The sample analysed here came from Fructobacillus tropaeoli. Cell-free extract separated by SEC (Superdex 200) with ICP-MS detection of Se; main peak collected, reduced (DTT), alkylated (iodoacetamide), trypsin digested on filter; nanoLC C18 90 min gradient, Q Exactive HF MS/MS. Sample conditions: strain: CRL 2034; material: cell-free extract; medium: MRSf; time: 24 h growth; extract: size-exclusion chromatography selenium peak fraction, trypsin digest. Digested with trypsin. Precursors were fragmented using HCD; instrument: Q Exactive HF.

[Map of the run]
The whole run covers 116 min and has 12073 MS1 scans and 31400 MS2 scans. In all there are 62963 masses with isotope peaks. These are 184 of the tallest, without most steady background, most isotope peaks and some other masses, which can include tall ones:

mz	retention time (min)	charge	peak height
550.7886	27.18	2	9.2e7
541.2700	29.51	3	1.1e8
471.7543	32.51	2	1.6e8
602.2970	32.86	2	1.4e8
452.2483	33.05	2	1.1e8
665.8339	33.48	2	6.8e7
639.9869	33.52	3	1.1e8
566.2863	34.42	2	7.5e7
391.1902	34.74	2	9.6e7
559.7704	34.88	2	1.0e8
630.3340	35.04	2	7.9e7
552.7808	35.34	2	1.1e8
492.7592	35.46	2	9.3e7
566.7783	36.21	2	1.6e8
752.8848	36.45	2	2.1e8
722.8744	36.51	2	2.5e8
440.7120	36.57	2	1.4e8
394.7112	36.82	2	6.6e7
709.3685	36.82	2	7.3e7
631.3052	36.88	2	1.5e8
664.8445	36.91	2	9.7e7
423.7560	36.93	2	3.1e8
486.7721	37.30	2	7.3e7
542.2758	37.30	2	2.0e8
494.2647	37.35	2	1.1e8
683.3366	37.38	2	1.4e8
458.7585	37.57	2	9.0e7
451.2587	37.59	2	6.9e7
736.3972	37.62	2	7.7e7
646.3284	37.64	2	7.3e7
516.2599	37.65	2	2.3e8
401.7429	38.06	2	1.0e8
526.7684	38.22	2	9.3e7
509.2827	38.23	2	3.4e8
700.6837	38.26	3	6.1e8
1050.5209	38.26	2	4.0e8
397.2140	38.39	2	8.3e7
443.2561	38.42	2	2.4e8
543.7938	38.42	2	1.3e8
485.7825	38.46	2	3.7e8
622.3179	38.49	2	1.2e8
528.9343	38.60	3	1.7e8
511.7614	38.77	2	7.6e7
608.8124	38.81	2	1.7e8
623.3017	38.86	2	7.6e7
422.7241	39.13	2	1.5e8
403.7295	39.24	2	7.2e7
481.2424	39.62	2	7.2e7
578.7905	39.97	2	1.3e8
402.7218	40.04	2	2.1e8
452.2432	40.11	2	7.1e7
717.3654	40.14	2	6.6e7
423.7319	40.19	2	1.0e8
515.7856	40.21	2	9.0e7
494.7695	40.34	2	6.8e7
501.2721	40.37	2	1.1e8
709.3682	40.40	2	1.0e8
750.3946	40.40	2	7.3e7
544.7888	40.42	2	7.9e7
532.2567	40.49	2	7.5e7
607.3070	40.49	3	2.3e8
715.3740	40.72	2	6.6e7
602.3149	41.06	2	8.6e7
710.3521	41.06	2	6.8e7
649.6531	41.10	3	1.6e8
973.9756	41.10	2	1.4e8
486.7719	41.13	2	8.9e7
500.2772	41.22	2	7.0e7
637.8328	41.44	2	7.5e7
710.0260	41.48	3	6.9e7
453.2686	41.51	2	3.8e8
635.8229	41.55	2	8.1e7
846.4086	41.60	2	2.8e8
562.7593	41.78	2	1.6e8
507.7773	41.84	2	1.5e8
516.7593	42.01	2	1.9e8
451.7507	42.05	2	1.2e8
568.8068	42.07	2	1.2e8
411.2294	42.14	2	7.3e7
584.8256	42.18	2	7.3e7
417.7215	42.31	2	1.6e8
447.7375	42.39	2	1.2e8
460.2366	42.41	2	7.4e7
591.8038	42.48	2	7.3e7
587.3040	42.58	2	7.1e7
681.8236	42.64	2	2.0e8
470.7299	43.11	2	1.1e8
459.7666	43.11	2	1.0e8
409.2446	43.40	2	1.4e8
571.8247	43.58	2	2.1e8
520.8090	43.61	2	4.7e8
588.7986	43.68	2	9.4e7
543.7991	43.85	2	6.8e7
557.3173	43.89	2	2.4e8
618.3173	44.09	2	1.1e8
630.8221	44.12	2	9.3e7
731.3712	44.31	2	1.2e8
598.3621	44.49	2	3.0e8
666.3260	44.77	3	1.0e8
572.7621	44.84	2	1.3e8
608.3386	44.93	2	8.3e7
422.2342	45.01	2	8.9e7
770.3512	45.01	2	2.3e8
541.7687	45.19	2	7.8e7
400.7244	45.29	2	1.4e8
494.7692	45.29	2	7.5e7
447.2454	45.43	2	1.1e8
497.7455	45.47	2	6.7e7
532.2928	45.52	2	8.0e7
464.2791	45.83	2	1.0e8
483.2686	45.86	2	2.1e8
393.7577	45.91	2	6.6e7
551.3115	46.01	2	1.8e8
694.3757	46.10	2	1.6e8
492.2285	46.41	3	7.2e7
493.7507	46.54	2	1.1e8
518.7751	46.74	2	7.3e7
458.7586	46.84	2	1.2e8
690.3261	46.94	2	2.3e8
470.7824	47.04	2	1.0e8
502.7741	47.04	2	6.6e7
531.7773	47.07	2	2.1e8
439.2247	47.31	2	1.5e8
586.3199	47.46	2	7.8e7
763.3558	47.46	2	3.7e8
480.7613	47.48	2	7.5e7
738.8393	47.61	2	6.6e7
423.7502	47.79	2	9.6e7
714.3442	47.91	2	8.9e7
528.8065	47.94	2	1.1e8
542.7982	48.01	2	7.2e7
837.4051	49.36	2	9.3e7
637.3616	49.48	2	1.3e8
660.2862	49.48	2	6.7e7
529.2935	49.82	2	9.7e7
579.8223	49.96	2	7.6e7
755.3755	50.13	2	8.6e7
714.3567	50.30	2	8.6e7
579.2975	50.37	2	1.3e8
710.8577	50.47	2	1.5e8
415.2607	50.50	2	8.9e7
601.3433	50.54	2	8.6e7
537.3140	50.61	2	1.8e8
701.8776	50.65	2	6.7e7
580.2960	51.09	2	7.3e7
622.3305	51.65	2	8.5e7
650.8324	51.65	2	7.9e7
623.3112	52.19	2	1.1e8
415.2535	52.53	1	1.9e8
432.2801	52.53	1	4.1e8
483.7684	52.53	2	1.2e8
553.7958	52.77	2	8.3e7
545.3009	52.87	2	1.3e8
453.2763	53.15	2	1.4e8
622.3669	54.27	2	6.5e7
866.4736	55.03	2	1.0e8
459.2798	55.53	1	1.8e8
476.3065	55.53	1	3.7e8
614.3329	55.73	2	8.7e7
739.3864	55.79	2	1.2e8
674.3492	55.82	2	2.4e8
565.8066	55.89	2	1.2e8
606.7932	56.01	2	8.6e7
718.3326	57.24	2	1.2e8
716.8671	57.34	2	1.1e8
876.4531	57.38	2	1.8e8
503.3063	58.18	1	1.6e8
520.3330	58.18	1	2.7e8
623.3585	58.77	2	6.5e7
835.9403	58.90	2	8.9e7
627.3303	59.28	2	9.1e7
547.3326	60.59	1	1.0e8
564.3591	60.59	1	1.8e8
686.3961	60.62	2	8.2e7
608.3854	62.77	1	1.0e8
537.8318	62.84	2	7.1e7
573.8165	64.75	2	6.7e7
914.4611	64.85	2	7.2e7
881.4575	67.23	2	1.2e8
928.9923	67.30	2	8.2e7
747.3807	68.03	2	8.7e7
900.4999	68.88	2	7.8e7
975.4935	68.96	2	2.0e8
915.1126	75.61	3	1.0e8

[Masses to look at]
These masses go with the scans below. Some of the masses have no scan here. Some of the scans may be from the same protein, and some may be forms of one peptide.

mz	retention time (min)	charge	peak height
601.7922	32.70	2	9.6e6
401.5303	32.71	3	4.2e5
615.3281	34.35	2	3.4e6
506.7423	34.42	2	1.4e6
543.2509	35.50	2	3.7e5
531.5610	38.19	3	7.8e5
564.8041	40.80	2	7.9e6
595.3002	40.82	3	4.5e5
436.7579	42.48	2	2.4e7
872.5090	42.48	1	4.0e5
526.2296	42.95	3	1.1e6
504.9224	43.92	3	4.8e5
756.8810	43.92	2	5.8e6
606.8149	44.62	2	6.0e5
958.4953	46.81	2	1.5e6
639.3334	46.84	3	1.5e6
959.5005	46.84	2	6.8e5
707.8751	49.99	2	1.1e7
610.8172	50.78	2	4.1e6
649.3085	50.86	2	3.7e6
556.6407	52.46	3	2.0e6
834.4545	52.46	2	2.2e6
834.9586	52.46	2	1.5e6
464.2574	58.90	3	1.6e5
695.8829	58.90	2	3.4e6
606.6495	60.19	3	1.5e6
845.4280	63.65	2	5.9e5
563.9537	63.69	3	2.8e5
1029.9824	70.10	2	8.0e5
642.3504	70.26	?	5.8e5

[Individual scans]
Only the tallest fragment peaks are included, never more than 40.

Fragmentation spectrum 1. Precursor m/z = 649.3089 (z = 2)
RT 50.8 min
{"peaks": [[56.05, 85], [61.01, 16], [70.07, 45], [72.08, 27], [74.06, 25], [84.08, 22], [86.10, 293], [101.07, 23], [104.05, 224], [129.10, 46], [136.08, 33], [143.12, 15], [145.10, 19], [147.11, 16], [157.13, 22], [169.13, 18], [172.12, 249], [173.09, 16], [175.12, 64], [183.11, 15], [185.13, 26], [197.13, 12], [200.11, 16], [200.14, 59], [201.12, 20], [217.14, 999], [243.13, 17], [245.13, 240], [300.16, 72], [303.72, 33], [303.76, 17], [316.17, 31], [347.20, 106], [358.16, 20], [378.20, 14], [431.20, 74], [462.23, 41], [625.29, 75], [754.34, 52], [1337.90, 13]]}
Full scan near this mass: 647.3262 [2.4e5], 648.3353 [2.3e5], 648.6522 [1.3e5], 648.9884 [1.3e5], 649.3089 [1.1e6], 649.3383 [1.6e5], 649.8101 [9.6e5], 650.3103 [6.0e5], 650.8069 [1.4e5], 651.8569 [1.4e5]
Best match: MIADIEYDATR
Assignment confidence: 99%
From: Protein translocase subunit SecA (secA, A0ABM9MYS3)
Peaks accounted for: 74.06 -> imm. T, 86.10 -> imm. L/I, 104.05 -> imm. M, 136.08 -> imm. Y, 145.10 -> int(AT-28), 157.13 -> int(IA-28), 173.09 -> int(AT), 175.12 -> y1, 185.13 -> int(IA), 217.14 -> a2, 243.13 -> int(IE), 245.13 -> b2, 300.16 -> int(IAD), 316.17 -> b3, 347.20 -> y3, 358.16 -> int(DIE), 431.20 -> b4, 462.23 -> y4, 625.29 -> y5, 754.34 -> y6

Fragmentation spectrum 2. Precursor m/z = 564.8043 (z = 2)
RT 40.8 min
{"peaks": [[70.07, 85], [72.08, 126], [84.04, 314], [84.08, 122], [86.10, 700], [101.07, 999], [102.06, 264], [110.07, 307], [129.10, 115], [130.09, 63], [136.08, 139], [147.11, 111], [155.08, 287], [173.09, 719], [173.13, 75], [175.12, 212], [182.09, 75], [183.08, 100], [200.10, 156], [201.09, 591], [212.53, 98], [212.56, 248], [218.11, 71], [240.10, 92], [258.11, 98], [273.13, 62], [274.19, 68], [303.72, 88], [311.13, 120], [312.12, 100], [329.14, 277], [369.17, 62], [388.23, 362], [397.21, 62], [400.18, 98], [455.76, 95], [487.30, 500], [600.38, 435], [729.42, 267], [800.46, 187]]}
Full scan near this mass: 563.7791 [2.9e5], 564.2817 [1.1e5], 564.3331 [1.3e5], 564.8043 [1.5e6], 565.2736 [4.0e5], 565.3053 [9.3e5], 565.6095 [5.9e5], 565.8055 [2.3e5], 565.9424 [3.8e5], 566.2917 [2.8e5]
Best match: AEQAEIVNVR
Assignment confidence: 99%
From: Cell surface protein (FTRO_0010610, A0A3F3H5M1)
Peaks accounted for: 72.08 -> imm. V, 84.04 -> imm. E-18, 86.10 -> imm. L/I, 101.07 -> imm. Q, 102.06 -> imm. E, 173.09 -> a2, 175.12 -> y1, 183.08 -> b2-18, 200.10 -> int(QA), 201.09 -> b2, 240.10 -> int(EQ-18), 258.11 -> int(EQ), 274.19 -> y2, 311.13 -> b3-18, 312.12 -> b3-17, 329.14 -> b3, 388.23 -> y3, 400.18 -> b4, 455.76 -> y8-18^2, 487.30 -> y4, 600.38 -> y5, 729.42 -> y6, 800.46 -> y7

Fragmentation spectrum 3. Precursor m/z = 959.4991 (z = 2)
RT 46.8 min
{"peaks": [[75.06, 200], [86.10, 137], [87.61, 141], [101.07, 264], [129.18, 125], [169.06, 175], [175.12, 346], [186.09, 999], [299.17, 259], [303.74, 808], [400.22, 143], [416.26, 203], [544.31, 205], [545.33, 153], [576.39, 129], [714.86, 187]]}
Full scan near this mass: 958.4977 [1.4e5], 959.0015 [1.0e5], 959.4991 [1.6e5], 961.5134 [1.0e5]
Best match: GQITADQQTSLTQQLQR as its M+2 isotope
Assignment confidence: 90%
From: Cell surface protein (FTRO_0010610, A0A3F3H5M1)
Peaks accounted for: 86.10 -> imm. L/I, 101.07 -> imm. Q, 169.06 -> b2-17, 175.12 -> y1, 186.09 -> b2, 299.17 -> b3, 400.22 -> b4, 416.26 -> y3, 544.31 -> y4, 714.86 -> y12-17^2

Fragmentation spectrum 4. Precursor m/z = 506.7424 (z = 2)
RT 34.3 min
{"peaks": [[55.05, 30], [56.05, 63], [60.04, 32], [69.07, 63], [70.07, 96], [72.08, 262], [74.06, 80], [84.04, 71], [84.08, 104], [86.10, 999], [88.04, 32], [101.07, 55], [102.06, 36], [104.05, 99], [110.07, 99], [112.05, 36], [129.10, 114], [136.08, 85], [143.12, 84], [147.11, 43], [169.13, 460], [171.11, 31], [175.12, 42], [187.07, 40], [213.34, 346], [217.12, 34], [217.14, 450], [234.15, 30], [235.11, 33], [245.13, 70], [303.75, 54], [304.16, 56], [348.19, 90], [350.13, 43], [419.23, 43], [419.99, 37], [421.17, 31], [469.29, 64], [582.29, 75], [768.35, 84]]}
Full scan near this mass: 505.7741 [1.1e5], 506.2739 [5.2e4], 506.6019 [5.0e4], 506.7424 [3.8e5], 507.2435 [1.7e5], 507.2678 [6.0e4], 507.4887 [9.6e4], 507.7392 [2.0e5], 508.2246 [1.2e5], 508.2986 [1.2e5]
Best match: IMGEYANSK
Assignment confidence: 99%
From: Divalent metal cation transporter MntH (mntH, A0A3F3GZK3)
Peaks accounted for: 60.04 -> imm. S, 84.04 -> imm. E-18, 84.08 -> imm. K-17, 86.10 -> imm. L/I, 102.06 -> imm. E, 104.05 -> imm. M, 129.10 -> y1-18, 136.08 -> imm. Y, 147.11 -> y1, 187.07 -> int(GE), 217.12 -> y2-17, 217.14 -> a2, 234.15 -> y2, 245.13 -> b2, 348.19 -> y3, 350.13 -> int(GEY), 419.23 -> y4, 421.17 -> int(GEYA), 582.29 -> y5, 768.35 -> y7

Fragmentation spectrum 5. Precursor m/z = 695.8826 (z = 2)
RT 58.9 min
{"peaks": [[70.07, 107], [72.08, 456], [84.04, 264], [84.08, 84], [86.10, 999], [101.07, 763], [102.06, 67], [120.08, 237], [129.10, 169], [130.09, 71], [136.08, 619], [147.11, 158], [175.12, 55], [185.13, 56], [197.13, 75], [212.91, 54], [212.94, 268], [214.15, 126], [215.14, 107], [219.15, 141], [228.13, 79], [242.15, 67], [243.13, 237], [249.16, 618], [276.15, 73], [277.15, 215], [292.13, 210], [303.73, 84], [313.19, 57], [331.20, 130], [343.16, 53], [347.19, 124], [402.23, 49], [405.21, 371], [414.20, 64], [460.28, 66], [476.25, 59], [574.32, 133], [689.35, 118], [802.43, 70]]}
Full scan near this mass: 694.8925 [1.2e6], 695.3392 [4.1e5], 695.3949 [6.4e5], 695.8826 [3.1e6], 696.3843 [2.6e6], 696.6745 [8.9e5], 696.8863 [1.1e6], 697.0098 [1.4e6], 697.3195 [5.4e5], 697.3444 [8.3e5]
Best match: LYQLALDNLAEK
Assignment confidence: 99%
From: Protein translocase subunit SecA (secA, A0ABM9MYS3)
Peaks accounted for: 84.04 -> imm. E-18, 84.08 -> imm. K-17, 86.10 -> imm. L/I, 101.07 -> imm. Q, 102.06 -> imm. E, 129.10 -> y1-18, 130.09 -> y1-17, 136.08 -> imm. Y, 147.11 -> y1, 185.13 -> int(LA), 214.15 -> int(QL-28), 228.13 -> int(NL), 242.15 -> int(QL), 249.16 -> a2, 276.15 -> y2, 277.15 -> b2, 292.13 -> int(YQ), 313.19 -> int(QLA), 343.16 -> int(LDN), 347.19 -> y3, 405.21 -> b3, 414.20 -> int(ALDN), 460.28 -> y4, 476.25 -> int(YQLA), 574.32 -> y5, 689.35 -> y6, 802.43 -> y7

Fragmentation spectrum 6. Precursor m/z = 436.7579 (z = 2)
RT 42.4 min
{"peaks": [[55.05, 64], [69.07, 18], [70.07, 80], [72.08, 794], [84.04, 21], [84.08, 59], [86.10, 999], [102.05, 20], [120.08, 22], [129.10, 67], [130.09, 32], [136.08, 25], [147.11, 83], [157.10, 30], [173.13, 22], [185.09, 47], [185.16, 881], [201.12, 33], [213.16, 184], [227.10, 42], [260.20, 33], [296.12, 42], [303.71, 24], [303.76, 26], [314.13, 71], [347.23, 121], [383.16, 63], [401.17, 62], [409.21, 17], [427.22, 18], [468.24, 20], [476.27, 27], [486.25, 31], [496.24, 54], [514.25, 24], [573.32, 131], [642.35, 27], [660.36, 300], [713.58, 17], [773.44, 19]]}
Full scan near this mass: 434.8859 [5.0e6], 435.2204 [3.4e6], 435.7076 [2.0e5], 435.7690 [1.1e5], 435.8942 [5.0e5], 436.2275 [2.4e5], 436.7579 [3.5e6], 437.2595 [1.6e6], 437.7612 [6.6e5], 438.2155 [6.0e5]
Best match: VISPESLK
Assignment confidence: 99%
From: Divalent metal cation transporter MntH (mntH, A0A3F3GZK3)
Peaks accounted for: 70.07 -> imm. P, 72.08 -> imm. V, 84.04 -> imm. E-18, 84.08 -> imm. K-17, 86.10 -> imm. L/I, 102.05 -> imm. E, 129.10 -> y1-18, 130.09 -> y1-17, 147.11 -> y1, 157.10 -> int(SP-28), 173.13 -> int(IS-28), 185.09 -> int(SP), 185.16 -> a2, 201.12 -> int(IS), 213.16 -> b2, 227.10 -> int(PE), 260.20 -> y2, 296.12 -> int(SPE-18), 314.13 -> int(SPE), 347.23 -> y3, 401.17 -> int(SPES), 427.22 -> int(ISPE), 476.27 -> y4, 573.32 -> y5, 642.35 -> y6-18, 660.36 -> y6, 773.44 -> y7

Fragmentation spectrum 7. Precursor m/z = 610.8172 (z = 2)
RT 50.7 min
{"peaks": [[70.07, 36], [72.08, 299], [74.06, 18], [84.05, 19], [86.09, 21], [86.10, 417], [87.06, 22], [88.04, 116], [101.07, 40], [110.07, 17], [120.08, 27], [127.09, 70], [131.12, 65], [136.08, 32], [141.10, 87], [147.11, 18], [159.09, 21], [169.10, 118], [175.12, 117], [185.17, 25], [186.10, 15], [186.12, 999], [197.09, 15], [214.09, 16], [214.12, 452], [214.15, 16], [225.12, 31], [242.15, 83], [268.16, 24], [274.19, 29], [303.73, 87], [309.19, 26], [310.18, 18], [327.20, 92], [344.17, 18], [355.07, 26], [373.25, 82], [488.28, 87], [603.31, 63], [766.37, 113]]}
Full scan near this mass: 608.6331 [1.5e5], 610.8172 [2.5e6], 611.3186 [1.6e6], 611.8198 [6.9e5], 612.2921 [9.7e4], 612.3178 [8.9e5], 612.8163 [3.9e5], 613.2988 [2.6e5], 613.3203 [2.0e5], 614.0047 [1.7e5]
Best match: NVLQYDDVVR
Assignment confidence: 99%
From: Protein translocase subunit SecA (secA, A0ABM9MYS3)
Peaks accounted for: 72.08 -> imm. V, 84.05 -> imm. Q-17, 86.10 -> imm. L/I, 87.06 -> a1, 88.04 -> imm. D, 101.07 -> imm. Q, 136.08 -> imm. Y, 175.12 -> y1, 186.12 -> a2, 197.09 -> b2-17, 214.12 -> b2, 214.15 -> int(LQ-28), 242.15 -> int(LQ), 274.19 -> y2, 309.19 -> b3-18, 310.18 -> b3-17, 327.20 -> b3, 373.25 -> y3, 488.28 -> y4, 603.31 -> y5, 766.37 -> y6

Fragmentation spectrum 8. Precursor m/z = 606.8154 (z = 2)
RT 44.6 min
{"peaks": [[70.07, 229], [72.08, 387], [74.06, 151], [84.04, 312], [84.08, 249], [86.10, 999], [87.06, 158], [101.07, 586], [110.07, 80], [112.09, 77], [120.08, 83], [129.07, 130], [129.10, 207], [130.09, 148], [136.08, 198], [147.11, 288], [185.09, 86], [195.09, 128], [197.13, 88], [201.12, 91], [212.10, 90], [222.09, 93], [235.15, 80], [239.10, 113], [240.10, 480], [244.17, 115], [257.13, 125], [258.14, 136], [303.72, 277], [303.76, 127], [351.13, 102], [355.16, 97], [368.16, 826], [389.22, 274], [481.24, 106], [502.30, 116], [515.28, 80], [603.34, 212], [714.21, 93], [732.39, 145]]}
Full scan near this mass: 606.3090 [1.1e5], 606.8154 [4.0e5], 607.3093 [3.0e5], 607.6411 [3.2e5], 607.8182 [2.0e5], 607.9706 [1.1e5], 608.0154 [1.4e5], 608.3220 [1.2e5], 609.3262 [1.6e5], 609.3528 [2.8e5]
Best match: [Gln->pyro-Glu]-QQQIETLNQK
Assignment confidence: 99%
From: Cell surface protein (FTRO_0010610, A0A3F3H5M1)
Peaks accounted for: 74.06 -> imm. T, 84.04 -> a1, 84.08 -> imm. K-17, 86.10 -> imm. L/I, 87.06 -> imm. N, 101.07 -> imm. Q, 129.10 -> y1-18, 130.09 -> y1-17, 147.11 -> y1, 212.10 -> a2, 222.09 -> b2-18, 240.10 -> b2, 257.13 -> int(QQ), 258.14 -> y2-17, 351.13 -> b3-17, 368.16 -> b3, 389.22 -> y3, 481.24 -> b4, 502.30 -> y4, 603.34 -> y5, 732.39 -> y6

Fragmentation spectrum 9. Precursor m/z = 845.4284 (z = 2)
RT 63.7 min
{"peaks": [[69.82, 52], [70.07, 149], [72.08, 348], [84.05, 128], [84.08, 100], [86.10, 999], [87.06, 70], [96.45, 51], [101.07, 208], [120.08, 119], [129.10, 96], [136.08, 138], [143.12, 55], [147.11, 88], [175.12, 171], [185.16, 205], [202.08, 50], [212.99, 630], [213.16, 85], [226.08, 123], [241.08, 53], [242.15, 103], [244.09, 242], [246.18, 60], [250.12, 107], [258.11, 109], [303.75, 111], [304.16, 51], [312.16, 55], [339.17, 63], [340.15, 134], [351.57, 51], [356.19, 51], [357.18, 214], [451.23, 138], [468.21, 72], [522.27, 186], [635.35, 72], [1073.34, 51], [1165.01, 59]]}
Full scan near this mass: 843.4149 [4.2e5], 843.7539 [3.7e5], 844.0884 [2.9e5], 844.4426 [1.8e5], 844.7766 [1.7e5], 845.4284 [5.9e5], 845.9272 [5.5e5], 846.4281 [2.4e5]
Best match: QDLQEAEQLLAFER
Assignment confidence: 99%
From: Protein translocase subunit SecA (secA, A0ABM9MYS3)
Peaks accounted for: 84.05 -> imm. E-18, 86.10 -> imm. L/I, 101.07 -> a1, 120.08 -> imm. F, 175.12 -> y1, 226.08 -> b2-18, 242.15 -> int(LQ), 244.09 -> b2, 258.11 -> int(QE), 304.16 -> y2, 339.17 -> b3-18, 340.15 -> b3-17, 357.18 -> b3, 451.23 -> y3, 468.21 -> b4-17, 522.27 -> y4, 635.35 -> y5

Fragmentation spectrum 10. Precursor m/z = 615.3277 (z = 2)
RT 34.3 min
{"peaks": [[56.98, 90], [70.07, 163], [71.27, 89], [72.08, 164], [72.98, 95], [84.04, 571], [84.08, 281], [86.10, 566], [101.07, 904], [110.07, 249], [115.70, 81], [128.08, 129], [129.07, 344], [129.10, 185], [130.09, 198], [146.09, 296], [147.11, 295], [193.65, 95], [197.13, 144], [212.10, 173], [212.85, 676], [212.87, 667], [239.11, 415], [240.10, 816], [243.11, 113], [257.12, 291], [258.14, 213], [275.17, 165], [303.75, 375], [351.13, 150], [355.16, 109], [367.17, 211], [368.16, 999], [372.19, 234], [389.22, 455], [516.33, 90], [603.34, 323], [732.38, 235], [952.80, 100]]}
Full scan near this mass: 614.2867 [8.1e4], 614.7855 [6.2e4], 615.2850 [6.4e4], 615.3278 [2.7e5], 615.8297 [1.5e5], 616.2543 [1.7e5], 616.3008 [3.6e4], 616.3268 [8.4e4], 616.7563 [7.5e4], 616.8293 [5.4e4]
Relative to scan 8, the neutral mass is about 17.02 Da heavier. Shared peaks include scan 8's y1, y3, y5 and y6. Shifted by that mass: scan 8's b2 to 257.12.
Best match: QQQIETLNQK
Assignment confidence: 99%
From: Cell surface protein (FTRO_0010610, A0A3F3H5M1)
Peaks accounted for: 84.04 -> imm. E-18, 84.08 -> imm. K-17, 86.10 -> imm. L/I, 101.07 -> a1, 129.10 -> y1-18, 130.09 -> y1-17, 147.11 -> y1, 239.11 -> b2-18, 240.10 -> b2-17, 243.11 -> int(NQ), 257.12 -> b2, 258.14 -> y2-17, 275.17 -> y2, 367.17 -> b3-18, 368.16 -> b3-17, 372.19 -> y3-17, 389.22 -> y3, 603.34 -> y5, 732.38 -> y6

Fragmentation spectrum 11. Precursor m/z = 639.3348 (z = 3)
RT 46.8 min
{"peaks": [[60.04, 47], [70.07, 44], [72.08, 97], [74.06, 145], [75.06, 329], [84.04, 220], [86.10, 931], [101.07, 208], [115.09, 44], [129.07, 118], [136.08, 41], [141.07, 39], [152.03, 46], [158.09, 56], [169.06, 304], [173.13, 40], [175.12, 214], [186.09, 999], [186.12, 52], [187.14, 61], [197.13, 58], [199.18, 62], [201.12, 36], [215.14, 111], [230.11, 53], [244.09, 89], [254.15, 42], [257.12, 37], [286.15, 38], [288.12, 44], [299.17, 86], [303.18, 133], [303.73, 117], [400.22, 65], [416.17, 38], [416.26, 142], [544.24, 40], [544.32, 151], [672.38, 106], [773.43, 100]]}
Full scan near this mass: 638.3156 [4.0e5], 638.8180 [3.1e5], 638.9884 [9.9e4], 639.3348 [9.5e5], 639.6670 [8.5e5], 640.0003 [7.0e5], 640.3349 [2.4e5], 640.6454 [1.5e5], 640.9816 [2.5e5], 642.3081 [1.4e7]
Best match: GQITADQQTSLTQQLQR
Assignment confidence: 99%
From: Cell surface protein (FTRO_0010610, A0A3F3H5M1)
Peaks accounted for: 60.04 -> imm. S, 74.06 -> imm. T, 84.04 -> imm. Q-17, 86.10 -> imm. L/I, 101.07 -> imm. Q, 158.09 -> a2, 169.06 -> b2-17, 173.13 -> int(SL-28), 175.12 -> y1, 186.09 -> b2, 187.14 -> int(IT-28), 197.13 -> int(IT-18), 201.12 -> int(SL), 215.14 -> int(IT), 230.11 -> int(QT), 244.09 -> int(DQ), 257.12 -> int(QQ), 286.15 -> y2-17, 288.12 -> int(TAD), 299.17 -> b3, 303.18 -> y2, 400.22 -> b4, 416.17 -> int(TADQ), 416.26 -> y3, 544.32 -> y4, 672.38 -> y5, 773.43 -> y6

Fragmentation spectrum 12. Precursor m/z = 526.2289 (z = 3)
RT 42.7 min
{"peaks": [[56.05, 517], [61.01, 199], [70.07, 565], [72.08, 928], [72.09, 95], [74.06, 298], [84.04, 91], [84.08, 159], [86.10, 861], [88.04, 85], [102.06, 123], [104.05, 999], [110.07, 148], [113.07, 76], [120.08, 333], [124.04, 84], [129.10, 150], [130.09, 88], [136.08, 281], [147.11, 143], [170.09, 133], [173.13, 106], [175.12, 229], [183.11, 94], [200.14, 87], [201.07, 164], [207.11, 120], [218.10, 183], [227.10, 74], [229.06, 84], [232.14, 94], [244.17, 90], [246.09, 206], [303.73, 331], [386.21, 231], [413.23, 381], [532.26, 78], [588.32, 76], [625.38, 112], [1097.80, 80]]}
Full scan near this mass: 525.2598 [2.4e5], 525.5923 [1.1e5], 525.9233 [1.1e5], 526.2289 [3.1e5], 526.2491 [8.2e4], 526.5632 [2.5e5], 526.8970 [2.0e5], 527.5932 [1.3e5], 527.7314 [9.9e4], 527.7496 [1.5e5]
Best match: MNMDDEDTVITHR
Assignment confidence: 90%
From: Protein translocase subunit SecA (secA, A0ABM9MYS3)
Peaks accounted for: 72.08 -> imm. V, 74.06 -> imm. T, 84.04 -> imm. E-18, 86.10 -> imm. L/I, 88.04 -> imm. D, 102.06 -> imm. E, 104.05 -> imm. M, 110.07 -> imm. H, 175.12 -> y1, 207.11 -> y3^2, 218.10 -> a2, 229.06 -> b2-17, 246.09 -> b2, 413.23 -> y3, 625.38 -> y5

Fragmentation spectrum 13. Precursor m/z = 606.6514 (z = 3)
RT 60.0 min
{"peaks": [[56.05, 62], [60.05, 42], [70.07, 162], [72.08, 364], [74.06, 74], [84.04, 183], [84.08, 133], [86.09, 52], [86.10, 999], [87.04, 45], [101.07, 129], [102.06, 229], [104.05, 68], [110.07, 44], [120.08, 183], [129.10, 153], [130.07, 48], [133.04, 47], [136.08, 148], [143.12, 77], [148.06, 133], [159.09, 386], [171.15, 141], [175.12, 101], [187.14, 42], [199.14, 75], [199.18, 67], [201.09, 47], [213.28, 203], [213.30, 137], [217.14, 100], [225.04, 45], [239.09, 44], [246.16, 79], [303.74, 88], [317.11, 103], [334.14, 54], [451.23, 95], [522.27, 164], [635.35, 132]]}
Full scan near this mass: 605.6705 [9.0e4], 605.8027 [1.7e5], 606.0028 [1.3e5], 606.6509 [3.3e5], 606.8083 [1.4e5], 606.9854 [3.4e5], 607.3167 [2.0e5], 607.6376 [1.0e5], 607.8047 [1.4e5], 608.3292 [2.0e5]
Relative to scan 9, the neutral mass is about 128.09 Da heavier. Shared peaks include scan 9's y1, y3, y4 and y5.
Best match: KQDLQEAEQLLAFER
Assignment confidence: 90%
From: Protein translocase subunit SecA (secA, A0ABM9MYS3)
Peaks accounted for: 84.04 -> imm. E-18, 84.08 -> imm. K-17, 86.10 -> imm. L/I, 101.07 -> imm. Q, 102.06 -> imm. E, 120.08 -> b2-18^2, 175.12 -> y1, 451.23 -> y3, 522.27 -> y4, 635.35 -> y5

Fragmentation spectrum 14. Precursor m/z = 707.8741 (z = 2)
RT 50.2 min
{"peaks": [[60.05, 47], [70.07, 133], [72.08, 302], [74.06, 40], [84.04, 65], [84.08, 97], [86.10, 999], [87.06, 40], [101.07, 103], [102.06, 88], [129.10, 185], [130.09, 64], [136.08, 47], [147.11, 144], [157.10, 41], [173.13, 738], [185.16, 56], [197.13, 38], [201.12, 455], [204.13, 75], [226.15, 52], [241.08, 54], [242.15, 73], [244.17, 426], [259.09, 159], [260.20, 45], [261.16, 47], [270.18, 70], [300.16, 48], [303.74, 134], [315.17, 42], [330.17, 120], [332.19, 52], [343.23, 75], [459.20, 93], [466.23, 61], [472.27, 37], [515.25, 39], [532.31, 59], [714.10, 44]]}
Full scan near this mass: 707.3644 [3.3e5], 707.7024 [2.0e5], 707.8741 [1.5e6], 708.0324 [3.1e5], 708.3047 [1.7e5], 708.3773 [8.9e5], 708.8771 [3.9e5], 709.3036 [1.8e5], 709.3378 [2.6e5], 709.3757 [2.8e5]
Best match: SLEEVNGTIEVPK
Assignment confidence: 99%
From: Divalent metal cation transporter MntH (mntH, A0A3F3GZK3)
Peaks accounted for: 60.05 -> a1, 70.07 -> imm. P, 72.08 -> imm. V, 74.06 -> imm. T, 84.04 -> imm. E-18, 84.08 -> imm. K-17, 86.10 -> imm. L/I, 87.06 -> imm. N, 102.06 -> imm. E, 129.10 -> y1-18, 130.09 -> y1-17, 147.11 -> y1, 173.13 -> a2, 197.13 -> int(VP), 201.12 -> b2, 226.15 -> y2-18, 241.08 -> int(EE-18), 244.17 -> y2, 259.09 -> int(EE), 330.17 -> b3, 343.23 -> y3, 459.20 -> b4, 472.27 -> y4

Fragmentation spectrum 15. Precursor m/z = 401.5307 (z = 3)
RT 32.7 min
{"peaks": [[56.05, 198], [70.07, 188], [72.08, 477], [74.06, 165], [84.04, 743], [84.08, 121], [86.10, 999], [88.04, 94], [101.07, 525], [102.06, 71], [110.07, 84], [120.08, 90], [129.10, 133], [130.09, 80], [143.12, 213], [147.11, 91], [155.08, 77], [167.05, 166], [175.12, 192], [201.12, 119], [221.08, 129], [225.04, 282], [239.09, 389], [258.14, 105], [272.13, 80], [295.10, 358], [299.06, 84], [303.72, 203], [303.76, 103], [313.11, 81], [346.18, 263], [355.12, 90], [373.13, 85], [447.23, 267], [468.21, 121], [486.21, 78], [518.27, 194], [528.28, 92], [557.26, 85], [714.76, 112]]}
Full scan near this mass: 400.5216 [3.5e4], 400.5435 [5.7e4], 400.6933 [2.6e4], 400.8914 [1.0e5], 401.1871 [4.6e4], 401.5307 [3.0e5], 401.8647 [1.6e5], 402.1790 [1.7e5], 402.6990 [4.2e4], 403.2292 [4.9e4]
Best match: QEDLAQATGNR
Assignment confidence: 99%
From: Divalent metal cation transporter MntH (mntH, A0A3F3GZK3)
Peaks accounted for: 74.06 -> imm. T, 84.04 -> imm. E-18, 86.10 -> imm. L/I, 88.04 -> imm. D, 101.07 -> a1, 102.06 -> imm. E, 175.12 -> y1, 272.13 -> y2-17, 346.18 -> y3, 355.12 -> b3-18, 373.13 -> b3, 447.23 -> y4, 468.21 -> b4-18, 486.21 -> b4, 518.27 -> y5, 557.26 -> b5

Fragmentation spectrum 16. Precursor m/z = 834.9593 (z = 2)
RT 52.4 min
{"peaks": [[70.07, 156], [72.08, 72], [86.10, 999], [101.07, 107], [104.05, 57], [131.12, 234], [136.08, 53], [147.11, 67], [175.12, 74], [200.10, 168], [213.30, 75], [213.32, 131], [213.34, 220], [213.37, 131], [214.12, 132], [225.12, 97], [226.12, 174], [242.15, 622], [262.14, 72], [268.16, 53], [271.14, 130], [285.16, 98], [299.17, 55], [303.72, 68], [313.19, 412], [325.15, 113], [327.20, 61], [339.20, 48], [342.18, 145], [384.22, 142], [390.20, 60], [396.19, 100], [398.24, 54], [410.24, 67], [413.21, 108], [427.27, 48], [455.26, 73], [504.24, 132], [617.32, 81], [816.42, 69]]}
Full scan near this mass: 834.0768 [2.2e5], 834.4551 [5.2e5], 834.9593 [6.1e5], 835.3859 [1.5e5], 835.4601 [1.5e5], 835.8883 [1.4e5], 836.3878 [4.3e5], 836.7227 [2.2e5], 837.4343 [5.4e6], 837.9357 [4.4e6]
Best match: IQAAAAQVVAQINQDK as its M+1 isotope
Assignment confidence: 99%
From: Cell surface protein (FTRO_0010610, A0A3F3H5M1)
Peaks accounted for: 72.08 -> imm. V, 86.10 -> imm. L/I, 101.07 -> imm. Q, 147.11 -> y1, 200.10 -> int(QA), 214.12 -> int(AAA), 225.12 -> b2-17, 242.15 -> b2, 262.14 -> y2, 271.14 -> int(QAA), 285.16 -> int(AAAA), 299.17 -> int(AQV), 313.19 -> b3, 327.20 -> int(QVV), 342.18 -> int(QAAA), 384.22 -> b4, 390.20 -> y3, 398.24 -> int(AQVV), 427.27 -> a5, 455.26 -> b5, 504.24 -> y4, 617.32 -> y5, 816.42 -> y7

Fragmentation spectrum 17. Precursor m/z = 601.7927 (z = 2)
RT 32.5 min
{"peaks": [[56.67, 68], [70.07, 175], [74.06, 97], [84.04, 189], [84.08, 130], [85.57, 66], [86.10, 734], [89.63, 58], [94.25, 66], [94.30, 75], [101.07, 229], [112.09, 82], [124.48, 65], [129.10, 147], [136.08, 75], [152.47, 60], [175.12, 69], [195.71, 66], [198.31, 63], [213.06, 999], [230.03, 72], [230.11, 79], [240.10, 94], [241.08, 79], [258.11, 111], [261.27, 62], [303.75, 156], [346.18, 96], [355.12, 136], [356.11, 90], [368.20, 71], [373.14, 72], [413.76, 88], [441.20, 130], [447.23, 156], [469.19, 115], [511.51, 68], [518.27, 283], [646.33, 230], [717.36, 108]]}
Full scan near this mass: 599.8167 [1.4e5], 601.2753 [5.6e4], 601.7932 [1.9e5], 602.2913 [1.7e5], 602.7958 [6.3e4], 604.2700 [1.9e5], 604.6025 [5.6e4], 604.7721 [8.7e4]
Same neutral mass as scan 15, at another charge and at about the same time. Recurring here: scan 15's b3, y1, y3, y4 and y5.
Best match: QEDLAQATGNR
Assignment confidence: 99%
From: Divalent metal cation transporter MntH (mntH, A0A3F3GZK3)
Peaks accounted for: 74.06 -> imm. T, 84.04 -> imm. E-18, 86.10 -> imm. L/I, 101.07 -> a1, 112.09 -> imm. R-17, 175.12 -> y1, 230.11 -> a2, 240.10 -> b2-18, 241.08 -> b2-17, 258.11 -> b2, 346.18 -> y3, 355.12 -> b3-18, 356.11 -> b3-17, 373.14 -> b3, 447.23 -> y4, 469.19 -> b4-17, 518.27 -> y5, 646.33 -> y6, 717.36 -> y7

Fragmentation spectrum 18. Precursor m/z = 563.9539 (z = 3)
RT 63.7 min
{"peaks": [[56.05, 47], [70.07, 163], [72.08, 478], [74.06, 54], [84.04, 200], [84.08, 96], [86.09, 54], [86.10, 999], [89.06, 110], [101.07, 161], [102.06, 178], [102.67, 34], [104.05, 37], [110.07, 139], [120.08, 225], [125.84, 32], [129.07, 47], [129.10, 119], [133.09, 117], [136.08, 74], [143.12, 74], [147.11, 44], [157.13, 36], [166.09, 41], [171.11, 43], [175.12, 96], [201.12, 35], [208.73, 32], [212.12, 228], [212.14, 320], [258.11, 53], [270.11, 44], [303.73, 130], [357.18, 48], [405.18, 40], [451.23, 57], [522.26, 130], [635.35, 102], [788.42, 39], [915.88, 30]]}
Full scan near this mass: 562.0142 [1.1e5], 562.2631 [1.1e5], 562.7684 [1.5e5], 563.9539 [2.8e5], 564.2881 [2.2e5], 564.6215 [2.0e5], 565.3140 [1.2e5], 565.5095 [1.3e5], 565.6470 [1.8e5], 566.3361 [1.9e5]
Same neutral mass as scan 9, in a different charge state and at about the same time. Shared peaks include scan 9's b3, y1, y3, y4 and y5.
Best match: QDLQEAEQLLAFER
Assignment confidence: 90%
From: Protein translocase subunit SecA (secA, A0ABM9MYS3)
Peaks accounted for: 84.04 -> imm. E-18, 86.10 -> imm. L/I, 101.07 -> a1, 102.06 -> imm. E, 120.08 -> imm. F, 175.12 -> y1, 357.18 -> b3, 451.23 -> y3, 522.26 -> y4, 635.35 -> y5

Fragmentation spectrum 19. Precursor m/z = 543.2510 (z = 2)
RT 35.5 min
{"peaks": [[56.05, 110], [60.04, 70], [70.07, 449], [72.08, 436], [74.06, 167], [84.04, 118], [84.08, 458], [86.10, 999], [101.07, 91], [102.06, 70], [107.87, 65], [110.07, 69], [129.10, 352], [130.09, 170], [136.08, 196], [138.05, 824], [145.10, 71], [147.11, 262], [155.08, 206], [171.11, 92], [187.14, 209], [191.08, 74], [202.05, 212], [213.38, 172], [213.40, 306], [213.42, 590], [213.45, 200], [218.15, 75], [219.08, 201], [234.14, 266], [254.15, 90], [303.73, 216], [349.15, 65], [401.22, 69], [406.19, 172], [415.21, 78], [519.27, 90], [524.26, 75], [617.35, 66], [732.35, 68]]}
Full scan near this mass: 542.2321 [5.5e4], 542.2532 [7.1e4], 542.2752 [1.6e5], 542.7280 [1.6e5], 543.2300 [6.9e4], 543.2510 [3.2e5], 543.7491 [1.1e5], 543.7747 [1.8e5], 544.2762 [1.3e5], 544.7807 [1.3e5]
Best match: AM[Oxidation]YNALGDSK
Assignment confidence: 99%
From: Divalent metal cation transporter MntH (mntH, A0A3F3GZK3)
Peaks accounted for: 60.04 -> imm. S, 84.08 -> imm. K-17, 86.10 -> imm. L/I, 129.10 -> y1-18, 130.09 -> y1-17, 136.08 -> imm. Y, 147.11 -> y1, 155.08 -> b2-64, 191.08 -> a2, 219.08 -> b2, 234.14 -> y2, 349.15 -> int(YNA), 406.19 -> y4, 519.27 -> y5

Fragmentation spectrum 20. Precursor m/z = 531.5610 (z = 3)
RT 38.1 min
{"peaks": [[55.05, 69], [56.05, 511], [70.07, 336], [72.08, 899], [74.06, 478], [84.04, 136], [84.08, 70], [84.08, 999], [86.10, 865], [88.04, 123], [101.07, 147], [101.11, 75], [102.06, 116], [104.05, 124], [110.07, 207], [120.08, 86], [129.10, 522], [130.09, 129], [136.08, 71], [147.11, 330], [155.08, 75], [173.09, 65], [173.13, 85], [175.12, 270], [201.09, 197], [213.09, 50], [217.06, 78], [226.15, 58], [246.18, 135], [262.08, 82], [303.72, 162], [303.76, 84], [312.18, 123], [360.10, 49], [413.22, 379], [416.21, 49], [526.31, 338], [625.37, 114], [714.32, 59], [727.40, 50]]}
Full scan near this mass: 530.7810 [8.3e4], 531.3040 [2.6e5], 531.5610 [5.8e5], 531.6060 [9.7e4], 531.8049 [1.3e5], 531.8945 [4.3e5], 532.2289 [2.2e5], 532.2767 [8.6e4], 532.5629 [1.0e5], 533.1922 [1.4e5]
Against scan 12, this peptide measures about 16.00 Da heavier. Recurring here: scan 12's y1, y3 and y5. Shifted by that mass: scan 12's b2 to 262.08.
Best match: M[Oxidation]NMDDEDTVITHR
Assignment confidence: 75%
Other candidates: MNM[Oxidation]DDEDTVITHR (20%)
From: Protein translocase subunit SecA (secA, A0ABM9MYS3)
Peaks accounted for under the best match: 72.08 -> imm. V, 74.06 -> imm. T, 84.04 -> imm. E-18, 86.10 -> imm. L/I, 88.04 -> imm. D, 102.06 -> imm. E, 104.05 -> imm. M, 110.07 -> imm. H, 175.12 -> y1, 262.08 -> b2, 312.18 -> y2, 360.10 -> int(DDE), 413.22 -> y3, 526.31 -> y4, 625.37 -> y5, 714.32 -> y12-18^2

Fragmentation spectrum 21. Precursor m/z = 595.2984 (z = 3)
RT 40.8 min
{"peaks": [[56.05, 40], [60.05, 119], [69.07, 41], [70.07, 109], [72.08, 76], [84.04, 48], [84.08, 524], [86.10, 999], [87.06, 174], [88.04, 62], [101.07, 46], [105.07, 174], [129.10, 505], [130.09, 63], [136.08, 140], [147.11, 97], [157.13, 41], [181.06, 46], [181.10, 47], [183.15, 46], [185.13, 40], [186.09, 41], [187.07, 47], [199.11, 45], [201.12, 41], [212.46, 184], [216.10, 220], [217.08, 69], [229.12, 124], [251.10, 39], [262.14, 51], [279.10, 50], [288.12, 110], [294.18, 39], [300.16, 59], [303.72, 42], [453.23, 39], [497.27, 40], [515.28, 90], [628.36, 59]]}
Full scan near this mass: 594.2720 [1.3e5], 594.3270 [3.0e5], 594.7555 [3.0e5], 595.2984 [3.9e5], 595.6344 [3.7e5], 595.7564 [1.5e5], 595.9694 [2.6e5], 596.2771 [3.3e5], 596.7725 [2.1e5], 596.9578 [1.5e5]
Best match: SQIDADPTLPQAEKDR
Assignment confidence: 60%
From: Cell surface protein (FTRO_0010610, A0A3F3H5M1), if the peptide is right
Peaks accounted for: 60.05 -> a1, 70.07 -> imm. P, 84.04 -> imm. E-18, 84.08 -> imm. K-17, 86.10 -> imm. L/I, 88.04 -> imm. D, 101.07 -> imm. Q, 216.10 -> b2, 300.16 -> int(IDA)

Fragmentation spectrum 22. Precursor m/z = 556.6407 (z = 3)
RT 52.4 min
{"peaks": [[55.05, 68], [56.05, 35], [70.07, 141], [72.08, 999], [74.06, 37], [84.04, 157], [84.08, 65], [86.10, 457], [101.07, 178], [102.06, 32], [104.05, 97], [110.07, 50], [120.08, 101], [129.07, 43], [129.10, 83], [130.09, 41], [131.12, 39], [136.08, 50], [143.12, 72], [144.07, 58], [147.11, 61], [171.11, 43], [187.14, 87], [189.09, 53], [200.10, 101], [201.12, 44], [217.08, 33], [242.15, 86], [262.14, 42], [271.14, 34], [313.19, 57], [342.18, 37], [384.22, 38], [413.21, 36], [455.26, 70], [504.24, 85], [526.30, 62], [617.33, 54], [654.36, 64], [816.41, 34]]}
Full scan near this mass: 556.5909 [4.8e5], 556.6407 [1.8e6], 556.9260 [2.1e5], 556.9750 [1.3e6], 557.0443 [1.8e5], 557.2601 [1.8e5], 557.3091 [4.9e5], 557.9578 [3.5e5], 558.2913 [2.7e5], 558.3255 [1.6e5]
Best match: IQAAAAQVVAQINQDK
Assignment confidence: 99%
From: Cell surface protein (FTRO_0010610, A0A3F3H5M1)
Peaks accounted for: 72.08 -> imm. V, 74.06 -> y1^2, 84.04 -> imm. Q-17, 84.08 -> imm. K-17, 86.10 -> imm. L/I, 101.07 -> imm. Q, 129.10 -> y1-18, 130.09 -> y1-17, 143.12 -> int(VA-28), 147.11 -> y1, 171.11 -> int(VA), 200.10 -> int(QA), 242.15 -> b2, 262.14 -> y2, 271.14 -> int(QAA), 313.19 -> b3, 342.18 -> int(QAAA), 384.22 -> b4, 455.26 -> b5, 504.24 -> y4, 526.30 -> b6, 617.33 -> y5, 654.36 -> b7, 816.41 -> y7

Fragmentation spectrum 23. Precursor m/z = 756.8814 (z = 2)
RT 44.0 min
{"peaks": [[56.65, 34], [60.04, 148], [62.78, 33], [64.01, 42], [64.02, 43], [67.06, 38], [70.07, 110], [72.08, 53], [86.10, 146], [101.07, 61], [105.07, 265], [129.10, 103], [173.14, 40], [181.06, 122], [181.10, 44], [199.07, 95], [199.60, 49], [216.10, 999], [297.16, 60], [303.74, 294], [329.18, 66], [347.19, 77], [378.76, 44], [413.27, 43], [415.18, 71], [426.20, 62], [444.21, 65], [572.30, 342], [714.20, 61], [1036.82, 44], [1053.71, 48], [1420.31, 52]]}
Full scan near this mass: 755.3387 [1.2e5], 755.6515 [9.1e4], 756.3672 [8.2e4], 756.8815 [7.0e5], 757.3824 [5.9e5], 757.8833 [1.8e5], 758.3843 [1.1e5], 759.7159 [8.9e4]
Best match: SQIDADPTLPQAEK
Assignment confidence: 90%
From: Cell surface protein (FTRO_0010610, A0A3F3H5M1)
Peaks accounted for: 60.04 -> a1, 70.07 -> imm. P, 86.10 -> imm. L/I, 101.07 -> imm. Q, 129.10 -> y1-18, 199.07 -> b2-17, 216.10 -> b2, 297.16 -> int(PQA), 329.18 -> b3, 347.19 -> y3, 415.18 -> int(IDAD), 426.20 -> b4-18, 444.21 -> b4, 572.30 -> y5

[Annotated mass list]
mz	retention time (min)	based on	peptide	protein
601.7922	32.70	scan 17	QEDLAQATGNR	mntH
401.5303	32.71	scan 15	QEDLAQATGNR	mntH
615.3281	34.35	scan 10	QQQIETLNQK	Cell surface protein (A0A3F3H5M1)
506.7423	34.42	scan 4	IMGEYANSK	mntH
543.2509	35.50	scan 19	AM[Oxidation]YNALGDSK	mntH
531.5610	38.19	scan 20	M[Oxidation]NMDDEDTVITHR (site uncertain)	secA
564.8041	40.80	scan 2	AEQAEIVNVR	Cell surface protein (A0A3F3H5M1)
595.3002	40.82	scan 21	SQIDADPTLPQAEKDR (uncertain)	Cell surface protein (A0A3F3H5M1), if the peptide is right
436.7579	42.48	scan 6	VISPESLK	mntH
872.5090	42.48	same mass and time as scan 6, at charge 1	VISPESLK	mntH
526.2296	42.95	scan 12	MNMDDEDTVITHR	secA
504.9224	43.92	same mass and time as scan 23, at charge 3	SQIDADPTLPQAEK	Cell surface protein (A0A3F3H5M1)
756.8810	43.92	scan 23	SQIDADPTLPQAEK	Cell surface protein (A0A3F3H5M1)
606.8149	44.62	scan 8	[Gln->pyro-Glu]-QQQIETLNQK	Cell surface protein (A0A3F3H5M1)
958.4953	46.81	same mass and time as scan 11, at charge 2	GQITADQQTSLTQQLQR	Cell surface protein (A0A3F3H5M1)
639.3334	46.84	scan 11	GQITADQQTSLTQQLQR	Cell surface protein (A0A3F3H5M1)
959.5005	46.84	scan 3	GQITADQQTSLTQQLQR as its M+2 isotope	Cell surface protein (A0A3F3H5M1)
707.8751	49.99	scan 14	SLEEVNGTIEVPK	mntH
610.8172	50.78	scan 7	NVLQYDDVVR	secA
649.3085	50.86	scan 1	MIADIEYDATR	secA
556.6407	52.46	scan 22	IQAAAAQVVAQINQDK	Cell surface protein (A0A3F3H5M1)
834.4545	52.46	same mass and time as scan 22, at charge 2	IQAAAAQVVAQINQDK	Cell surface protein (A0A3F3H5M1)
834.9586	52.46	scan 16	IQAAAAQVVAQINQDK as its M+1 isotope	Cell surface protein (A0A3F3H5M1)
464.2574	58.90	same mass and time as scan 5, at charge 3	LYQLALDNLAEK	secA
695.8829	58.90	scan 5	LYQLALDNLAEK	secA
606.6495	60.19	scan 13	KQDLQEAEQLLAFER	secA
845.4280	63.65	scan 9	QDLQEAEQLLAFER	secA
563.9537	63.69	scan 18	QDLQEAEQLLAFER	secA
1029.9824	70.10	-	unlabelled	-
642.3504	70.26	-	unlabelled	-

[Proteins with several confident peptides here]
- Scans 1, 5, 7, 9, 12, 13, 18 and 20: 6 peptides of Protein translocase subunit SecA (secA, A0ABM9MYS3). These scans cover residues 591-603, 626-635, 718-744 and 794-804 of its 817 residues.
- Scans 2, 3, 8, 10, 11, 16, 22 and 23: 5 peptides of Cell surface protein (FTRO_0010610, A0A3F3H5M1). These scans cover residues 142-155, 235-251, 319-328, 377-392 and 638-647 of its 765 residues. Scan 21 may belong here too.
- Scans 4, 6, 14, 15, 17 and 19: 5 peptides of Divalent metal cation transporter MntH (mntH, A0A3F3GZK3). These scans cover residues 19-31, 99-109, 213-220, 307-316 and 423-431 of its 462 residues.